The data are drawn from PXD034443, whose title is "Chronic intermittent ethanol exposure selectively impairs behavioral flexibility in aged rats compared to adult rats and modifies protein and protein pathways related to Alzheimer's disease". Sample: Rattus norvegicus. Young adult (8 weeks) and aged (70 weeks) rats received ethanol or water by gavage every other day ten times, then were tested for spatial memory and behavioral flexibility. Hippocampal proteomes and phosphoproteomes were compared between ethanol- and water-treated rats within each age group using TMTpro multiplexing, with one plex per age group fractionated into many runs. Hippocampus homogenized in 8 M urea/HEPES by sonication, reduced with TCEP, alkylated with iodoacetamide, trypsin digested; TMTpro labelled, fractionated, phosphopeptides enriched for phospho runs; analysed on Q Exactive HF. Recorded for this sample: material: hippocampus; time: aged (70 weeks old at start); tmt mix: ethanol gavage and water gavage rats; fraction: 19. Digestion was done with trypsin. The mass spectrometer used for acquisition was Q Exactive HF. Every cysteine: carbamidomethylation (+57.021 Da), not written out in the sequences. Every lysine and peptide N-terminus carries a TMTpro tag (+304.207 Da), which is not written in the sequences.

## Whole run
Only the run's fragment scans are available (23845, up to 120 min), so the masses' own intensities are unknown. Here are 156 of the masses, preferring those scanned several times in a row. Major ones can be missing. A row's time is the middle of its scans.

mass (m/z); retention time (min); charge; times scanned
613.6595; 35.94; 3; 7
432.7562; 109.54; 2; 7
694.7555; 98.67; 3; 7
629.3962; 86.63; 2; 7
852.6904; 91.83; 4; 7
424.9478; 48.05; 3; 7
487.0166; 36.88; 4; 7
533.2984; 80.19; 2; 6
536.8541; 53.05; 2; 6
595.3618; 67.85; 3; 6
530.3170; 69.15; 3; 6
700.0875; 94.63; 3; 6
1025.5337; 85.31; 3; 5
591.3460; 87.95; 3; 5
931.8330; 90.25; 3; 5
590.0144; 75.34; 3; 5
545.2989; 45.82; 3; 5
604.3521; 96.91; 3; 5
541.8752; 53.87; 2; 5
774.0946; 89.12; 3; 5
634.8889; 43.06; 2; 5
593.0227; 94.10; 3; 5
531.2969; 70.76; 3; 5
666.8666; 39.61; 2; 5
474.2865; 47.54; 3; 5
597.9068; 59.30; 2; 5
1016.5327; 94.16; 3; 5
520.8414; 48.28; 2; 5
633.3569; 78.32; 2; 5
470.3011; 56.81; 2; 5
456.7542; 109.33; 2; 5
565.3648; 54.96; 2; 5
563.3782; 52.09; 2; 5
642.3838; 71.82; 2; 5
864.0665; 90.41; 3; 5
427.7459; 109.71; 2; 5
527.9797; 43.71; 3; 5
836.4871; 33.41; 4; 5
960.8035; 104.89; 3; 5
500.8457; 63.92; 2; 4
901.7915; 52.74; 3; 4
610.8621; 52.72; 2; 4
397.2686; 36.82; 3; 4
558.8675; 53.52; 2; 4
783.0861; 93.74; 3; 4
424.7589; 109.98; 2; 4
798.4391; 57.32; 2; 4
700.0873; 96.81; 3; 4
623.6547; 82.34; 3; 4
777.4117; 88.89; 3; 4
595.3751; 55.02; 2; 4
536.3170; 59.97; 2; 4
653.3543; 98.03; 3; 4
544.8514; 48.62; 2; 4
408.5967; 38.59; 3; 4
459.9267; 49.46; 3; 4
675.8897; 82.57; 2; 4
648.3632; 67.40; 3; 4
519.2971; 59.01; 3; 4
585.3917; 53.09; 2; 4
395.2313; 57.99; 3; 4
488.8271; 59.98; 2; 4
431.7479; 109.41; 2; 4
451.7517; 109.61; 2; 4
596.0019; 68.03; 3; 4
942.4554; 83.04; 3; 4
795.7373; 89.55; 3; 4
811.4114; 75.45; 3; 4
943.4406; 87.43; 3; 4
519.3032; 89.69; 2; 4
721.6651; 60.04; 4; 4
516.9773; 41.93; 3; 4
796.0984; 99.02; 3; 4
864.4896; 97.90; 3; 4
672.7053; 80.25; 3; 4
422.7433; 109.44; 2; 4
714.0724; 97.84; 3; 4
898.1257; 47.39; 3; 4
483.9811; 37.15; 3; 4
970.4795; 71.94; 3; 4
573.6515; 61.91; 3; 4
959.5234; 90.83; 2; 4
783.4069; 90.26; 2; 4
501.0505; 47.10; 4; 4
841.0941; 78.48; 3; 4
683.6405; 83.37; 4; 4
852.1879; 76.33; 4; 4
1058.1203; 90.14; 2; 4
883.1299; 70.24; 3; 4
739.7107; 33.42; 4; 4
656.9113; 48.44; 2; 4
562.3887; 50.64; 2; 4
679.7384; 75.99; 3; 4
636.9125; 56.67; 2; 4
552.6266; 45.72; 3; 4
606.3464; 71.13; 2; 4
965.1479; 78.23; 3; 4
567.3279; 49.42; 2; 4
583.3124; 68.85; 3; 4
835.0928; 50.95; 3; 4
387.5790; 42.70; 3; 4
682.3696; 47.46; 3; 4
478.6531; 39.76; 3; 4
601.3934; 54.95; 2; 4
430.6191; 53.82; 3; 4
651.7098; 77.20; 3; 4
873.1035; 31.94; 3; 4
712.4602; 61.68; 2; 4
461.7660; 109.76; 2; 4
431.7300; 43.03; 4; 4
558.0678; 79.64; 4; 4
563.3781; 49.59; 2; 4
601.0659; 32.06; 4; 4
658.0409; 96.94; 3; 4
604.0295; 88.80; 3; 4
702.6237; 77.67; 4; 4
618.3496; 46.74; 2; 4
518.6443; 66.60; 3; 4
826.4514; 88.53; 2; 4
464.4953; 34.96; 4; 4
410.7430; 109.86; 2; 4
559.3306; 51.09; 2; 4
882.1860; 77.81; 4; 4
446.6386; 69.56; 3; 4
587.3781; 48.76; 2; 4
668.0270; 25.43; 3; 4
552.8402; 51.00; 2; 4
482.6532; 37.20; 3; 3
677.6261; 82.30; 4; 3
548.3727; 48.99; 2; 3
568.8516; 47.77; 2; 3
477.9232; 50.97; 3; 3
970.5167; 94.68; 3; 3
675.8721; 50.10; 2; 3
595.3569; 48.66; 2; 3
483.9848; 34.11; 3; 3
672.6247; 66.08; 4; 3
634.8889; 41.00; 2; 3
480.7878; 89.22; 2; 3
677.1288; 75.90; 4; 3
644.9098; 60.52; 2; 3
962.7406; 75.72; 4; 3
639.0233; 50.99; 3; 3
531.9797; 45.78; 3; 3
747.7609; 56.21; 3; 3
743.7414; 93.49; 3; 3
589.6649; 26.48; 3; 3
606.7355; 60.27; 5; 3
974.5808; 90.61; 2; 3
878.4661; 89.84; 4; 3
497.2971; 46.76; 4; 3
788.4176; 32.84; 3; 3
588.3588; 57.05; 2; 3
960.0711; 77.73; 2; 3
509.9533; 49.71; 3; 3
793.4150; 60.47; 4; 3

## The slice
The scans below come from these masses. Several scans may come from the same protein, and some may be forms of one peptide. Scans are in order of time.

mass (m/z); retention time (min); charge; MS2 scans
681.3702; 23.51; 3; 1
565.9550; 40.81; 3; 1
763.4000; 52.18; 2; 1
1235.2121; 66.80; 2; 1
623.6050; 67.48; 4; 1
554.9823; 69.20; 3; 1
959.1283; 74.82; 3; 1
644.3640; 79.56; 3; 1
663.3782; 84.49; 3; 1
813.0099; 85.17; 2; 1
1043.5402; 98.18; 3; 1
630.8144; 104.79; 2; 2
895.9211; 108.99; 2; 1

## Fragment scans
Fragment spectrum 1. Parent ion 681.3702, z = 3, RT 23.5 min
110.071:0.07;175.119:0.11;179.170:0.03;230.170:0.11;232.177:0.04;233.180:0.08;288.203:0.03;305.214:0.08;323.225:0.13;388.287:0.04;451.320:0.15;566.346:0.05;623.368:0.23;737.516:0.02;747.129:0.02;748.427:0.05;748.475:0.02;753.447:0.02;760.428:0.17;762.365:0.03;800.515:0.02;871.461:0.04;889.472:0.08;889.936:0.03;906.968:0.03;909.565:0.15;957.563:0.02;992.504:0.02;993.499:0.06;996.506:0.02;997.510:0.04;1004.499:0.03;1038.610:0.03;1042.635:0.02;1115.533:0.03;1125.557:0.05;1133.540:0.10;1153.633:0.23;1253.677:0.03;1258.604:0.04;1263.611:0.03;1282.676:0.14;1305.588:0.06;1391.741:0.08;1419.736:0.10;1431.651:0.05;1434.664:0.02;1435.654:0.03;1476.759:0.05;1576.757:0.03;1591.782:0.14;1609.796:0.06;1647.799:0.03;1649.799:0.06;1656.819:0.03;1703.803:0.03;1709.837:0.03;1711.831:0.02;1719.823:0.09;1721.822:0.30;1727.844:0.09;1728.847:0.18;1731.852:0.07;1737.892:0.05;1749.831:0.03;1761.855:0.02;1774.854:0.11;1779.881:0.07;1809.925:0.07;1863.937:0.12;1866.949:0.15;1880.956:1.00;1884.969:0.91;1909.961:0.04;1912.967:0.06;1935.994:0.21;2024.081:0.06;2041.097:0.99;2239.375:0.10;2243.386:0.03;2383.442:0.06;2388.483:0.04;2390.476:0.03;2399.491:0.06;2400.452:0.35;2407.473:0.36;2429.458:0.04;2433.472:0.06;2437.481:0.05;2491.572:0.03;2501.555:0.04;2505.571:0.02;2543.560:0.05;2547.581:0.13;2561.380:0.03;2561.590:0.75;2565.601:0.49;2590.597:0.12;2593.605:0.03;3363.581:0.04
Assigned peaks: 451.32 -> y1, 566.35 -> y2, 623.37 -> y3, 760.43 -> y4, 889.47 -> y5, 1004.50 -> y6, 1133.54 -> y7, 1305.59 -> y9, 737.52 -> b1, 909.57 -> b3, 1038.61 -> b4, 1153.63 -> b5, 1282.68 -> b6, 1419.74 -> b7, 1476.76 -> b8, 1591.78 -> b9, 871.46 -> y5-H2O, 1115.53 -> y7-H2O, 1391.74 -> a7, 110.07 -> imm H, 305.21 -> intact tag
Candidate peptides:
1. KGDEDEHGDK (firm)

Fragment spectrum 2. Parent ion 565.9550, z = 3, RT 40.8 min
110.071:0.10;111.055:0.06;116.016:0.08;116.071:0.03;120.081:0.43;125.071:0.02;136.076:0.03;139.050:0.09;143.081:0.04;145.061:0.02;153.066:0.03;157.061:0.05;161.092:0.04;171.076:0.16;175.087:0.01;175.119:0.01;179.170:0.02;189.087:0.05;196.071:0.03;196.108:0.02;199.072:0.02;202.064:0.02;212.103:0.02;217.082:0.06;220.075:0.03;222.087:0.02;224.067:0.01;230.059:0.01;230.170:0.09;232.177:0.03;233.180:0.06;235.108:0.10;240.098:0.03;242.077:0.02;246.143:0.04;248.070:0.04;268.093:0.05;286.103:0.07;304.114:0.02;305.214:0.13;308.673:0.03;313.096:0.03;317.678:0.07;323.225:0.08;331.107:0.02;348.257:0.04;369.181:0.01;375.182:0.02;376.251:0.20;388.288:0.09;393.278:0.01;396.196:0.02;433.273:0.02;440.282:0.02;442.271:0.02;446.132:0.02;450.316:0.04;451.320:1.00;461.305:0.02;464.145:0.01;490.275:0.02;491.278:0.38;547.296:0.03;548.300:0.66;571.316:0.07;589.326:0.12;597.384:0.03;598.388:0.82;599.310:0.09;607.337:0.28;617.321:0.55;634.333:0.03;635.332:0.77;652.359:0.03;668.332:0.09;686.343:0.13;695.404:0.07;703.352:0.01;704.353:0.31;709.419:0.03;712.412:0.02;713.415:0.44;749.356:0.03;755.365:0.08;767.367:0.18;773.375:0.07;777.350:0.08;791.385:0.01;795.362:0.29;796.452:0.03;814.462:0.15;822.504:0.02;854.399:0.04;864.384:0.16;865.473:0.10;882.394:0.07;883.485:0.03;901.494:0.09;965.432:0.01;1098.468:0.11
Assigned peaks: 451.32 -> y1, 598.39 -> y2, 713.42 -> y3, 814.46 -> y4, 901.49 -> y5, 376.25 -> b1, 491.28 -> b2, 548.30 -> b3, 635.33 -> b4, 795.36 -> b5, 882.39 -> b6, 1098.47 -> b8, 695.40 -> y3-H2O, 796.45 -> y4-H2O, 883.49 -> y5-H2O, 617.32 -> b4-H2O, 777.35 -> b5-H2O, 864.38 -> b6-H2O, 965.43 -> b7-H2O, 348.26 -> a1, 607.34 -> a4, 767.37 -> a5, 854.40 -> a6, 145.06 -> int(GS), 161.09 -> int(ST-CO), 171.08 -> int(ST-H2O), 189.09 -> int(ST), 199.07 -> int(TD-H2O), 217.08 -> int(TD), 220.08 -> int(SC-CO), 230.06 -> int(SC-H2O), 248.07 -> int(SC), 286.10 -> int(STD-H2O), 304.11 -> int(STD), 464.15 -> int(CSTD), 120.08 -> imm F, 305.21 -> intact tag
Candidate peptides:
1. ADGSCSTDFK (firm)

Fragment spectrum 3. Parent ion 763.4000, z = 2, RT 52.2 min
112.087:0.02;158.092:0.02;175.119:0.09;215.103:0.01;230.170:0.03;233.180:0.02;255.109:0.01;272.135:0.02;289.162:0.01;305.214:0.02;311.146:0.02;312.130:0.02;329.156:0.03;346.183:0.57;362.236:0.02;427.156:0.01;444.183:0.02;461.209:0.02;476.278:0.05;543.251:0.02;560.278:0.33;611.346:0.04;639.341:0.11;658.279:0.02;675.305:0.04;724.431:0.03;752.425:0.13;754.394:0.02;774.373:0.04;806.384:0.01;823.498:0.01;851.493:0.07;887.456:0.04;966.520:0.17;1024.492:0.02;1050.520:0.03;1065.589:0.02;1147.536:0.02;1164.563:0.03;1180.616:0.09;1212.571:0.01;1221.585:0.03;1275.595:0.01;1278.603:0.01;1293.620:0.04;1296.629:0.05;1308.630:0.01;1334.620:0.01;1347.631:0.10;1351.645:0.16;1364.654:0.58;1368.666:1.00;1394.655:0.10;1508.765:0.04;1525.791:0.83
Assigned peaks: 175.12 -> y1, 289.16 -> y2, 346.18 -> y3, 461.21 -> y4, 560.28 -> y5, 675.31 -> y6, 774.37 -> y7, 887.46 -> y8, 1050.52 -> y9, 1164.56 -> y10, 362.24 -> b1, 476.28 -> b2, 639.34 -> b3, 752.43 -> b4, 851.49 -> b5, 966.52 -> b6, 1065.59 -> b7, 1180.62 -> b8, 158.09 -> y1-NH3, 272.14 -> y2-NH3, 329.16 -> y3-NH3, 444.18 -> y4-NH3, 543.25 -> y5-NH3, 658.28 -> y6-NH3, 1147.54 -> y10-NH3, 611.35 -> a3, 724.43 -> a4, 823.50 -> a5, 754.39 -> precursor-H2O 2+, 1525.79 -> precursor, 112.09 -> imm R-NH3, 305.21 -> intact tag
Candidate peptides:
1. GNYLVDVDGNR (firm)

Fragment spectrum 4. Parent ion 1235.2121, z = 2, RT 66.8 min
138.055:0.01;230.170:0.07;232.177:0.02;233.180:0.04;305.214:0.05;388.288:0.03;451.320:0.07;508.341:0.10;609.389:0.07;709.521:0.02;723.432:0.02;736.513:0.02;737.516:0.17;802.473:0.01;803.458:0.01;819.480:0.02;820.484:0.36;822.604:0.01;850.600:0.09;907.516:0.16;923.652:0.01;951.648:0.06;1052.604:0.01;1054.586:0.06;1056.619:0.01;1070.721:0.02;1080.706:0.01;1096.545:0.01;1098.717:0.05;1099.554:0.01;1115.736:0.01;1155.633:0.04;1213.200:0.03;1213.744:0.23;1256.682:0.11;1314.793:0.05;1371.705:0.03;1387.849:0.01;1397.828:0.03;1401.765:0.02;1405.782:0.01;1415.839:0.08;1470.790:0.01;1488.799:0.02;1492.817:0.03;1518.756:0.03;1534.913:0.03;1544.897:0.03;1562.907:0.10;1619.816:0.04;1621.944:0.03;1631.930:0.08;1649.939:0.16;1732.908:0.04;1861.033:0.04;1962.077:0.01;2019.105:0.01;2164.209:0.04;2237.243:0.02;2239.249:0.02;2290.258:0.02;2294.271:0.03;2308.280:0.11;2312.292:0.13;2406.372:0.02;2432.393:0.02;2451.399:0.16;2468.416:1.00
Assigned peaks: 451.32 -> y1, 508.34 -> y2, 609.39 -> y3, 723.43 -> y4, 820.48 -> y5, 907.52 -> y6, 1054.59 -> y7, 1155.63 -> y8, 1256.68 -> y9, 1371.71 -> y10, 1619.82 -> y12, 1732.91 -> y13, 737.52 -> b1, 850.60 -> b2, 951.65 -> b3, 1098.72 -> b4, 1213.74 -> b5, 1314.79 -> b6, 1415.84 -> b7, 1562.91 -> b8, 1649.94 -> b9, 1861.03 -> b11, 1962.08 -> b12, 2019.11 -> b13, 802.47 -> y5-H2O, 803.46 -> y5-NH3, 1080.71 -> b4-H2O, 1397.83 -> b7-H2O, 1544.90 -> b8-H2O, 1631.93 -> b9-H2O, 709.52 -> a1, 822.60 -> a2, 923.65 -> a3, 1070.72 -> a4, 1387.85 -> a7, 1534.91 -> a8, 1621.94 -> a9, 305.21 -> intact tag
Candidate peptides:
1. KLTFDTTFSPNTGK (firm)

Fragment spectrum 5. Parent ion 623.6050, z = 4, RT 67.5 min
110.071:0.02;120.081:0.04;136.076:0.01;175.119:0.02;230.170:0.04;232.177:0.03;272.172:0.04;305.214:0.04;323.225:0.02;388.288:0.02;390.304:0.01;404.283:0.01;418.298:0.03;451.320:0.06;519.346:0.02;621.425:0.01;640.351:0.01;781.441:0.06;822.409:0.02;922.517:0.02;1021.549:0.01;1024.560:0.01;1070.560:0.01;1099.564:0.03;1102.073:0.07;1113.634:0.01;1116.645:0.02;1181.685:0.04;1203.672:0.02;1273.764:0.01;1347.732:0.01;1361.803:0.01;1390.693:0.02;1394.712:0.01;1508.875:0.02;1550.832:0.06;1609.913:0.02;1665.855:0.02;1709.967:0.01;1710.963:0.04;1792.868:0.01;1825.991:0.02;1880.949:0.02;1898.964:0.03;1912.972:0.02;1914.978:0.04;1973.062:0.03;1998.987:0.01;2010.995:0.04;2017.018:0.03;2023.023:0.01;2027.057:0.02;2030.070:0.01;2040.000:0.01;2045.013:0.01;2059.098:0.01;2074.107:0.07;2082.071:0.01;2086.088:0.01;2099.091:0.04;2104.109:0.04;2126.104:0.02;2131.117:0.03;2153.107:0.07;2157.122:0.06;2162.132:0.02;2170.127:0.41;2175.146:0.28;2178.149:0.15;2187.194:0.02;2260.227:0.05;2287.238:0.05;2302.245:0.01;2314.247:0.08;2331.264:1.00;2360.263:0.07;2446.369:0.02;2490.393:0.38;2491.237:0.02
Assigned peaks: -
Candidate peptides: no reliable match

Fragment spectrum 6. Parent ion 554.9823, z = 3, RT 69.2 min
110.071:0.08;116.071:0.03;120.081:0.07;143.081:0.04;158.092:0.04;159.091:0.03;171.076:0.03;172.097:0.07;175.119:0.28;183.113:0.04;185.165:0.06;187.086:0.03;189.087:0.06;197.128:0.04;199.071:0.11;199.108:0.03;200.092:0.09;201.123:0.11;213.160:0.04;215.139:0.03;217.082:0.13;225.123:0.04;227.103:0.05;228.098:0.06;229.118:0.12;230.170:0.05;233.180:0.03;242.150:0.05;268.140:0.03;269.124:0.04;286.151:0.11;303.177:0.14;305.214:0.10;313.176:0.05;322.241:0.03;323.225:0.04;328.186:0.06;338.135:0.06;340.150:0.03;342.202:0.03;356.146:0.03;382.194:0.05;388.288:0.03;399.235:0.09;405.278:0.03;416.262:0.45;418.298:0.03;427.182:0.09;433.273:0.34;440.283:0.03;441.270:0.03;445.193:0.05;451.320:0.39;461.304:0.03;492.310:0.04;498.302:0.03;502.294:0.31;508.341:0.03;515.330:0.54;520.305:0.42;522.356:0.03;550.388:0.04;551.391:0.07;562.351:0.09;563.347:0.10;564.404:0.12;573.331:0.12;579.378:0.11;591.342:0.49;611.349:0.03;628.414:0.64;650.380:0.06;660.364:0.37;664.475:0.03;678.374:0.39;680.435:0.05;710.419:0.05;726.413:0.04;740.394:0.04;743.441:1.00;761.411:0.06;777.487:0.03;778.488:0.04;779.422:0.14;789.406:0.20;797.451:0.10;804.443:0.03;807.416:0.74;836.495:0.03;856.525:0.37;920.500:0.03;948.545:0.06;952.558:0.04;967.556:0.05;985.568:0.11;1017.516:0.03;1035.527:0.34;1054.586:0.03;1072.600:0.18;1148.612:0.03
Assigned peaks: 175.12 -> y1, 303.18 -> y2, 416.26 -> y3, 515.33 -> y4, 628.41 -> y5, 743.44 -> y6, 856.53 -> y7, 985.57 -> y8, 1072.60 -> y9, 433.27 -> b1, 520.31 -> b2, 591.34 -> b3, 678.37 -> b4, 807.42 -> b5, 920.50 -> b6, 1035.53 -> b7, 1148.61 -> b8, 158.09 -> y1-NH3, 286.15 -> y2-NH3, 399.24 -> y3-NH3, 498.30 -> y4-NH3, 726.41 -> y6-NH3, 967.56 -> y8-H2O, 1054.59 -> y9-H2O, 502.29 -> b2-H2O, 573.33 -> b3-H2O, 660.36 -> b4-H2O, 789.41 -> b5-H2O, 1017.52 -> b7-H2O, 405.28 -> a1, 492.31 -> a2, 563.35 -> a3, 650.38 -> a4, 779.42 -> a5, 185.17 -> int(LV-CO), 189.09 -> int(SE-CO), 199.07 -> int(SE-H2O), 201.12 -> int(LD-CO), 213.16 -> int(LV), 217.08 -> int(SE), 229.12 -> int(LD), 242.15 -> int(LQ), 328.19 -> int(DLV), 342.20 -> int(LDL), 441.27 -> int(LDLV), 445.19 -> int(SELD), 305.21 -> intact tag
Candidate peptides:
1. QSASELDLVLQR (firm)

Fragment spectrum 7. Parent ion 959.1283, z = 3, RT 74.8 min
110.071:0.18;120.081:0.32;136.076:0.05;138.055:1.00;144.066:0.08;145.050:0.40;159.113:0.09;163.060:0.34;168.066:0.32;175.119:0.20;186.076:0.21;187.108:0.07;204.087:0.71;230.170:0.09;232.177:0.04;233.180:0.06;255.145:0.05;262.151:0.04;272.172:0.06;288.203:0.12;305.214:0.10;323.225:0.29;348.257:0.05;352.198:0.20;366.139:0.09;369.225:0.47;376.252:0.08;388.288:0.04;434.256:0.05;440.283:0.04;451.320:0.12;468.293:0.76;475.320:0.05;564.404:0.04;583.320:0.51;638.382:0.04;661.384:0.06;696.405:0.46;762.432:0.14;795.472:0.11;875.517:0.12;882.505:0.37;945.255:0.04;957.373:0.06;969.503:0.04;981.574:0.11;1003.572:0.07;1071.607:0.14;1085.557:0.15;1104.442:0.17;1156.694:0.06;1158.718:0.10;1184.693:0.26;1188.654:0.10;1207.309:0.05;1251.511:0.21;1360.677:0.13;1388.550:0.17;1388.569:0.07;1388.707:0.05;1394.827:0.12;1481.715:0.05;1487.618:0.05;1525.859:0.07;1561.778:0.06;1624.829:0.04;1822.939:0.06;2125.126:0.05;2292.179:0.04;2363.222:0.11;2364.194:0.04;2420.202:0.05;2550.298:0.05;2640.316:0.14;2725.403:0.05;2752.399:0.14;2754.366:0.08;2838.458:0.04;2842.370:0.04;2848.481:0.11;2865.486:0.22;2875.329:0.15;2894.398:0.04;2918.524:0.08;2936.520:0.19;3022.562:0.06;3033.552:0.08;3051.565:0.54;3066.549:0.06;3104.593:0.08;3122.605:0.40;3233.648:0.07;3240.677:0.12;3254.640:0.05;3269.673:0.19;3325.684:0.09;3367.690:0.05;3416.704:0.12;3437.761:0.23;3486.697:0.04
Assigned peaks: 175.12 -> y1, 262.15 -> y2, 957.37 -> y7, 1104.44 -> y8, 1251.51 -> y9, 1388.57 -> y10, 434.26 -> b1, 661.38 -> b3, 762.43 -> b4, 875.52 -> b5, 1003.57 -> b6, 1188.65 -> b8, 110.07 -> imm H, 120.08 -> imm F, 136.08 -> imm Y, 305.21 -> intact tag
Candidate peptides:
1. Q[Deamidated]LNTIQNAEAVHFFCNYEESR (fair)
2. QLN[Deamidated]TIQNAEAVHFFCNYEESR (speculative)
Same sequence; the site is what is uncertain.

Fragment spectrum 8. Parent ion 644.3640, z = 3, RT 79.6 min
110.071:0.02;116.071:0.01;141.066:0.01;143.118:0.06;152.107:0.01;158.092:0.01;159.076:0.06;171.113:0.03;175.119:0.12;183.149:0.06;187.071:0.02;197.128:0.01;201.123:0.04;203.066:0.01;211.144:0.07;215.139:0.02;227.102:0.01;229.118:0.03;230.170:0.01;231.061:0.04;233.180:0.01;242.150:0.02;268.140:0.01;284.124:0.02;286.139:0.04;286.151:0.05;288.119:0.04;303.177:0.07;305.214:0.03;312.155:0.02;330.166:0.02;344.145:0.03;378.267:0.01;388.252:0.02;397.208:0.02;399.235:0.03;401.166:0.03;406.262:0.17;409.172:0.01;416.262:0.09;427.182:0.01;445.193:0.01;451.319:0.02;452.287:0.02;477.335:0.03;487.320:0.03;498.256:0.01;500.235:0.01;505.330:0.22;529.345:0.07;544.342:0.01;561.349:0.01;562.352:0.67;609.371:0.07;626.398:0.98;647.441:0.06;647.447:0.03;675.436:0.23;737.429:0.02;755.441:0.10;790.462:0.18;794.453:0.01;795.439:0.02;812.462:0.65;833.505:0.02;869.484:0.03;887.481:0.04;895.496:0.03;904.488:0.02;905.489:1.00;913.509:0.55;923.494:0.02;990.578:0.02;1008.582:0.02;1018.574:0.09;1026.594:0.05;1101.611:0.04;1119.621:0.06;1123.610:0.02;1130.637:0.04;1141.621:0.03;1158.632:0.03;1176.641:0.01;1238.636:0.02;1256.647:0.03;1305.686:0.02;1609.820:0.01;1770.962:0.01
Assigned peaks: 175.12 -> y1, 303.18 -> y2, 416.26 -> y3, 529.35 -> y4, 626.40 -> y5, 755.44 -> y6, 812.46 -> y7, 913.51 -> y8, 1026.59 -> y9, 1141.62 -> y10, 1256.65 -> y11, 406.26 -> b1, 505.33 -> b2, 562.35 -> b3, 675.44 -> b4, 790.46 -> b5, 905.49 -> b6, 1018.57 -> b7, 1119.62 -> b8, 1176.64 -> b9, 1305.69 -> b10, 158.09 -> y1-NH3, 286.15 -> y2-NH3, 399.24 -> y3-NH3, 609.37 -> y5-NH3, 737.43 -> y6-H2O, 794.45 -> y7-H2O, 795.44 -> y7-NH3, 895.50 -> y8-H2O, 1008.58 -> y9-H2O, 1123.61 -> y10-H2O, 1238.64 -> y11-H2O, 487.32 -> b2-H2O, 544.34 -> b3-H2O, 887.48 -> b6-H2O, 1101.61 -> b8-H2O, 1158.63 -> b9-H2O, 378.27 -> a1, 477.34 -> a2, 647.44 -> a4, 990.58 -> a7, 141.07 -> int(TG-H2O), 143.12 -> int(GI-CO), 159.08 -> int(TG), 171.11 -> int(GI), 183.15 -> int(PL-CO), 187.07 -> int(GE), 197.13 -> int(LT-H2O), 201.12 -> int(ID-CO), 203.07 -> int(DD-CO), 211.14 -> int(PL), 215.14 -> int(LT), 227.10 -> int(EP), 229.12 -> int(ID), 231.06 -> int(DD), 242.15 -> int(IQ), 284.12 -> int(GEP), 286.14 -> int(GID), 288.12 -> int(TGE), 312.16 -> int(DLT-H2O), 330.17 -> int(DLT), 344.15 -> int(IDD), 397.21 -> int(GEPL), 401.17 -> int(GIDD), 445.19 -> int(DDLT), 452.29 -> int(PLIQ), 305.21 -> intact tag
Candidate peptides:
1. TVGIDDLTGEPLIQR (firm)

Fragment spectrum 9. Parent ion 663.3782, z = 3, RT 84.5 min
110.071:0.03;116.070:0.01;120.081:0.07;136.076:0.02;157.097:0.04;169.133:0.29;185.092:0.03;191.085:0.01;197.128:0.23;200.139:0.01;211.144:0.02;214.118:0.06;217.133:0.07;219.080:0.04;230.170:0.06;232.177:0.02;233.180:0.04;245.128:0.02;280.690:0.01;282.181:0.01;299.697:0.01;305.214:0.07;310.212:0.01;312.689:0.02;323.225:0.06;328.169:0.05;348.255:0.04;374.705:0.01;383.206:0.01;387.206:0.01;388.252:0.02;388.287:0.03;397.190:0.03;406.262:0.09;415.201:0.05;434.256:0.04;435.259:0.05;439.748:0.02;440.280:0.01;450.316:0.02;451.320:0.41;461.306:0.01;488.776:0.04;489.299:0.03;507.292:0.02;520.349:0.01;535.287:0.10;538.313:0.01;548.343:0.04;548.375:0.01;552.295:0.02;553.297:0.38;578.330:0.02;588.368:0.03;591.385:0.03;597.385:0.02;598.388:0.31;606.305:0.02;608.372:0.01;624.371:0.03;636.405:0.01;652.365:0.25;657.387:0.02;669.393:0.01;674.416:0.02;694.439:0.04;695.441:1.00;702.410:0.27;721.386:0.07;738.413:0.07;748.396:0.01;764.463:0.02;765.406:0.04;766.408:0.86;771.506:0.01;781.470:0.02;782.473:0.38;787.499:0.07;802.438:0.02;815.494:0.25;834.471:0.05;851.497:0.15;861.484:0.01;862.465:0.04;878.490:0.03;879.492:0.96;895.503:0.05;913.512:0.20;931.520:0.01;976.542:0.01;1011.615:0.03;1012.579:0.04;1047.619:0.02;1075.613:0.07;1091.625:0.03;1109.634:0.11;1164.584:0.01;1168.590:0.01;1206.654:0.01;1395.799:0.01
Assigned peaks: 451.32 -> y1, 598.39 -> y2, 299.70 -> y2 2+, 695.44 -> y3, 782.47 -> y4, 913.51 -> y5, 1012.58 -> y6, 1109.63 -> y7, 406.26 -> b1, 553.30 -> b2, 652.37 -> b3, 766.41 -> b4, 879.49 -> b5, 976.54 -> b6, 1075.61 -> b7, 1206.65 -> b8, 764.46 -> y4-H2O, 895.50 -> y5-H2O, 1091.63 -> y7-H2O, 489.30 -> b2-CH4SO, 535.29 -> b2-H2O, 588.37 -> b3-CH4SO, 702.41 -> b4-CH4SO, 748.40 -> b4-H2O, 815.49 -> b5-CH4SO, 861.48 -> b5-H2O, 862.47 -> b5-NH3, 1011.62 -> b7-CH4SO, 624.37 -> a3, 738.41 -> a4, 851.50 -> a5, 1047.62 -> a7, 157.10 -> int(SP-CO), 169.13 -> int(PV-CO), 185.09 -> int(SP), 191.09 -> int(MS-CO), 197.13 -> int(PV), 211.14 -> int(LP), 214.12 -> int(VN), 217.13 -> int(PF-CO), 219.08 -> int(MS), 245.13 -> int(PF), 310.21 -> int(LPV), 328.17 -> int(PVM), 415.20 -> int(PVMS), 120.08 -> imm F, 305.21 -> intact tag
Candidate peptides:
1. TM[Oxidation]VNLPVMSPFK (firm)

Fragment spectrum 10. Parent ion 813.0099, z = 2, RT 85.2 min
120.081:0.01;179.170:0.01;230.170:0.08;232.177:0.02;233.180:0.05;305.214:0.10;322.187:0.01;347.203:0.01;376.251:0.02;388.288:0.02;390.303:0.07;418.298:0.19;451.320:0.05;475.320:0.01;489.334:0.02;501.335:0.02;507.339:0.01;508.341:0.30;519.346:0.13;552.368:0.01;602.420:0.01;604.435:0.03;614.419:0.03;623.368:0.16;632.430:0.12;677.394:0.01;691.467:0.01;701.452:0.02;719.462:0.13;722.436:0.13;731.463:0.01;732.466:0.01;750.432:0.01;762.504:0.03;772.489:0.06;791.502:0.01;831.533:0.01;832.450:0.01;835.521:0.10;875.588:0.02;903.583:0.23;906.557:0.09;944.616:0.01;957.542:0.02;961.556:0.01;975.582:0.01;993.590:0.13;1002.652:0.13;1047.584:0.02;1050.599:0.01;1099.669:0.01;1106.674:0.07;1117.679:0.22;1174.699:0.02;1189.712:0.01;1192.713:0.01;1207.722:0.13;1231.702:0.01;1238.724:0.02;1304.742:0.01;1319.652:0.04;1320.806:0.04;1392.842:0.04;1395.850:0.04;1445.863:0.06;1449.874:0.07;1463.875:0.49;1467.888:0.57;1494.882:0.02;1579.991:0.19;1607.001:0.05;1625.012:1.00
Assigned peaks: 451.32 -> y1, 508.34 -> y2, 623.37 -> y3, 722.44 -> y4, 835.52 -> y5, 906.56 -> y6, 993.59 -> y7, 1106.67 -> y8, 1207.72 -> y9, 418.30 -> b1, 519.35 -> b2, 632.43 -> b3, 719.46 -> b4, 903.58 -> b6, 1002.65 -> b7, 1117.68 -> b8, 1174.70 -> b9, 975.58 -> y7-H2O, 1189.71 -> y9-H2O, 501.34 -> b2-H2O, 614.42 -> b3-H2O, 701.45 -> b4-H2O, 772.49 -> b5-H2O, 1099.67 -> b8-H2O, 390.30 -> a1, 604.44 -> a3, 691.47 -> a4, 875.59 -> a6, 1625.01 -> precursor, 305.21 -> intact tag
Candidate peptides:
1. LTLSALVDGK (firm)

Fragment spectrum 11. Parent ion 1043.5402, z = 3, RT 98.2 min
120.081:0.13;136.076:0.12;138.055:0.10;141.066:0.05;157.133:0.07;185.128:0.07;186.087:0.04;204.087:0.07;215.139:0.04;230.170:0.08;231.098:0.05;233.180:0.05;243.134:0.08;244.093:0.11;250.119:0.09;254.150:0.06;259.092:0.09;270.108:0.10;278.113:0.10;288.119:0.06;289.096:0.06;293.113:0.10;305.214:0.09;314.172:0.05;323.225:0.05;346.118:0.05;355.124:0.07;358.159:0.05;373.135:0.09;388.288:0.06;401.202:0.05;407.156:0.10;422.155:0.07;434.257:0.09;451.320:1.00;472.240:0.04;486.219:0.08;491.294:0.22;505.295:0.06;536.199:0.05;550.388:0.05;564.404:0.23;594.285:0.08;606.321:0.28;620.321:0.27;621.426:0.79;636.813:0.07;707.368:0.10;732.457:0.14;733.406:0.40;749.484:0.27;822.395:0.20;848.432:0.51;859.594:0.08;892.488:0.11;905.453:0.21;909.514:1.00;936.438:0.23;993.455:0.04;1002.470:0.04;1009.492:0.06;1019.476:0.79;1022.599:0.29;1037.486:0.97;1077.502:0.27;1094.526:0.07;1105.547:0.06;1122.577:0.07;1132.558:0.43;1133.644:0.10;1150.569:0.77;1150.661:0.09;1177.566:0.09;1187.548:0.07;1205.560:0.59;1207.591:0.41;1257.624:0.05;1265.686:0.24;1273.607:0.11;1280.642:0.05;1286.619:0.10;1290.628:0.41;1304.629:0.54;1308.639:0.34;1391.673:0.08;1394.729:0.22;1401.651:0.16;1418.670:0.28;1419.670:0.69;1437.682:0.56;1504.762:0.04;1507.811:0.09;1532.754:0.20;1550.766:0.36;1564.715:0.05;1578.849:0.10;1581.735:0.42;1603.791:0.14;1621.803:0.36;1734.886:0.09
Assigned peaks: 451.32 -> y1, 564.40 -> y2, 621.43 -> y3, 749.48 -> y4, 909.51 -> y5, 1022.60 -> y6, 1150.66 -> y7, 1265.69 -> y8, 1394.73 -> y9, 1507.81 -> y10, 1578.85 -> y11, 491.29 -> b1, 606.32 -> b2, 707.37 -> b3, 822.40 -> b4, 936.44 -> b5, 1037.49 -> b6, 1150.57 -> b7, 1207.59 -> b8, 1308.64 -> b9, 1437.68 -> b10, 1550.77 -> b11, 1621.80 -> b12, 1734.89 -> b13, 732.46 -> y4-NH3, 892.49 -> y5-NH3, 1019.48 -> b6-H2O, 1132.56 -> b7-H2O, 1290.63 -> b9-H2O, 1419.67 -> b10-H2O, 1532.75 -> b11-H2O, 1603.79 -> b12-H2O, 1009.49 -> a6, 1122.58 -> a7, 1280.64 -> a9, 157.13 -> int(IA-CO), 185.13 -> int(IA), 186.09 -> int(QG), 215.14 -> int(TL), 231.10 -> int(TE), 243.13 -> int(EI), 244.09 -> int(DQ), 270.11 -> int(GTE-H2O), 288.12 -> int(GTE), 289.10 -> int(CQ), 314.17 -> int(EIA), 346.12 -> int(CQG), 355.12 -> int(EDQ-H2O), 358.16 -> int(IED), 373.14 -> int(EDQ), 401.20 -> int(LGTE), 486.22 -> int(IEDQ), 305.21 -> intact tag
Candidate peptides:
1. WN[Deamidated]TDNTLGTEIAIEDQICQGLK (firm)

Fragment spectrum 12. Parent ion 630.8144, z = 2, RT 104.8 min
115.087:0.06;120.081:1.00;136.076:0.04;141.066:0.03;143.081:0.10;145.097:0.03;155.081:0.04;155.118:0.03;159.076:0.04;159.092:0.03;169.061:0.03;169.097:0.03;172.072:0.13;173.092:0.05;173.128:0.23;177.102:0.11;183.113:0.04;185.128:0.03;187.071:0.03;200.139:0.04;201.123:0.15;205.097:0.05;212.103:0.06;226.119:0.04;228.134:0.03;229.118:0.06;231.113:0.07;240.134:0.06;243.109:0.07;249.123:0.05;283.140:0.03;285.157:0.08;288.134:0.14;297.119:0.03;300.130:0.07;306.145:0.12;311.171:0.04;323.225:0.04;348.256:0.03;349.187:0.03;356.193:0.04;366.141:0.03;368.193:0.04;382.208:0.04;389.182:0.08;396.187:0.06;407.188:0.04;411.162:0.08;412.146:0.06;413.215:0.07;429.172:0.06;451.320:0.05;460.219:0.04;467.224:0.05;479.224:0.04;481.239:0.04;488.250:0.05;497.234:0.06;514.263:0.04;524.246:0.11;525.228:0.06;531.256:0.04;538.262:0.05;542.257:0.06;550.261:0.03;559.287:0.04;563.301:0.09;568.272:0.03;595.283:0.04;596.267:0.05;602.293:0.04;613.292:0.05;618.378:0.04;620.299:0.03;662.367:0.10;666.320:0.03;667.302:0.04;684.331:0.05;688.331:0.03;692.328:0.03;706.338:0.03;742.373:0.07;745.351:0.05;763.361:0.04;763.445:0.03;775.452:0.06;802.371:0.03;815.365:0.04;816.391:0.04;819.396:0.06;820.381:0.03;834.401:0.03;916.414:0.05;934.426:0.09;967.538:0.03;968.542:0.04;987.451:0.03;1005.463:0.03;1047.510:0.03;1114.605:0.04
Assigned peaks: -
Candidate peptides: unidentified
Seems to contain ions of: EEVLFGFTNFLLR [z=3] - 563.30 -> b2, 662.37 -> b3, 763.45 -> y6, 775.45 -> b4, 967.54 -> y8, 1114.61 -> y9

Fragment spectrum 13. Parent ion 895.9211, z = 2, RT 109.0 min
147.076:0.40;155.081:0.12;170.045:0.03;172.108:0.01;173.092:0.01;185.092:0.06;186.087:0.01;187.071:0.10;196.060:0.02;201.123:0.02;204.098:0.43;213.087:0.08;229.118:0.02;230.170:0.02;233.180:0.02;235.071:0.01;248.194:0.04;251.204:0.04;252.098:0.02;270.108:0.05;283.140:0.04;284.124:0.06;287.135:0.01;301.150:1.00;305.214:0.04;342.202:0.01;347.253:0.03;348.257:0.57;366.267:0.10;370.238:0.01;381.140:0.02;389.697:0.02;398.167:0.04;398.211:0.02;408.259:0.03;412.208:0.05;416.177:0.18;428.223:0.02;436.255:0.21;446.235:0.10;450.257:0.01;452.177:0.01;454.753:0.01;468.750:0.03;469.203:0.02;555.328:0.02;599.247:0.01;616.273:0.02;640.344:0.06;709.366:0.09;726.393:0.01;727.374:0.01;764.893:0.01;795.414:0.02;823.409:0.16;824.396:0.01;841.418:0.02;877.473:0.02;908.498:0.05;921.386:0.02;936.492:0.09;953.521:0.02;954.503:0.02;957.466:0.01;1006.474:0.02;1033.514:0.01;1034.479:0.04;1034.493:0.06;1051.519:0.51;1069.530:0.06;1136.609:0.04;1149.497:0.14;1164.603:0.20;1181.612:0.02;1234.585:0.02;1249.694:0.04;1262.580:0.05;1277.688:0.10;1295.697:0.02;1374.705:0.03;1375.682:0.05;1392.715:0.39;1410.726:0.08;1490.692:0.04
Assigned peaks: 147.08 -> y1, 204.10 -> y2, 301.15 -> y3, 416.18 -> y4, 436.26 -> b1, 640.34 -> b3, 921.39 -> b5, 1034.48 -> b6, 1149.50 -> b7, 1262.58 -> b8, 1490.69 -> b10, 186.09 -> y2-H2O, 187.07 -> y2-NH3, 283.14 -> y3-H2O, 284.12 -> y3-NH3, 398.17 -> y4-H2O, 709.37 -> b4-H3PO4, 823.41 -> b5-H3PO4, 936.49 -> b6-H3PO4, 1051.52 -> b7-H3PO4, 1164.60 -> b8-H3PO4, 1277.69 -> b9-H3PO4, 1392.72 -> b10-H3PO4, 408.26 -> a1, 555.33 -> a2, 1006.47 -> a6, 1234.59 -> a8, 155.08 -> int(PG), 185.09 -> int(DP-CO), 201.12 -> int(LD-CO), 213.09 -> int(DP), 229.12 -> int(LD), 270.11 -> int(DPG), 342.20 -> int(LDL), 305.21 -> intact tag
Candidate peptides:
1. MFGS[Phospho]NLDLLDPGQ (good)

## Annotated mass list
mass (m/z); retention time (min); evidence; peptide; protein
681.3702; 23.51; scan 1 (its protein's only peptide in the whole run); KGDEDEHGDK; Ddx23 (rests on one peptide)
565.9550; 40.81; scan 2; ADGSCSTDFK; Itpka
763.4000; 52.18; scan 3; GNYLVDVDGNR; Abat
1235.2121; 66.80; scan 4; KLTFDTTFSPNTGK; Vdac2
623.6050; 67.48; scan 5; no label; -
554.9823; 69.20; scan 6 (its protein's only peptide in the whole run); QSASELDLVLQR; Use1 (rests on one peptide)
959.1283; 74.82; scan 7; Q[Deamidated]LNTIQNAEAVHFFCNYEESR (site uncertain); Abat
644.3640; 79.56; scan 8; TVGIDDLTGEPLIQR; Ak3
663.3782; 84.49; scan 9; TM[Oxidation]VNLPVMSPFK; Itpka
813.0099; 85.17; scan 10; LTLSALVDGK; Vdac2 (or a close relative)
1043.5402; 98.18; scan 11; WN[Deamidated]TDNTLGTEIAIEDQICQGLK; Vdac2
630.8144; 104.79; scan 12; no label; -
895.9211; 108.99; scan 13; MFGS[Phospho]NLDLLDPGQ; Prkar2a

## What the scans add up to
- Scans 2 and 9: 2 peptides of Inositol-trisphosphate 3-kinase A (Itpka, P17105). These scans cover residues 170-181 and 336-345 of its 459 residues.
- Scans 3 and 7: 2 peptides of 4-aminobutyrate aminotransferase, mitochondrial (Abat, P50554). These scans cover residues 61-92 of its 500 residues.
- Scans 4, 10 and 11: 3 peptides of Non-selective voltage-gated ion channel VDAC2 (Vdac2, P81155). These scans cover residues 87-121 and 269-278 of its 295 residues. 1 of the peptides could also come from a close relative.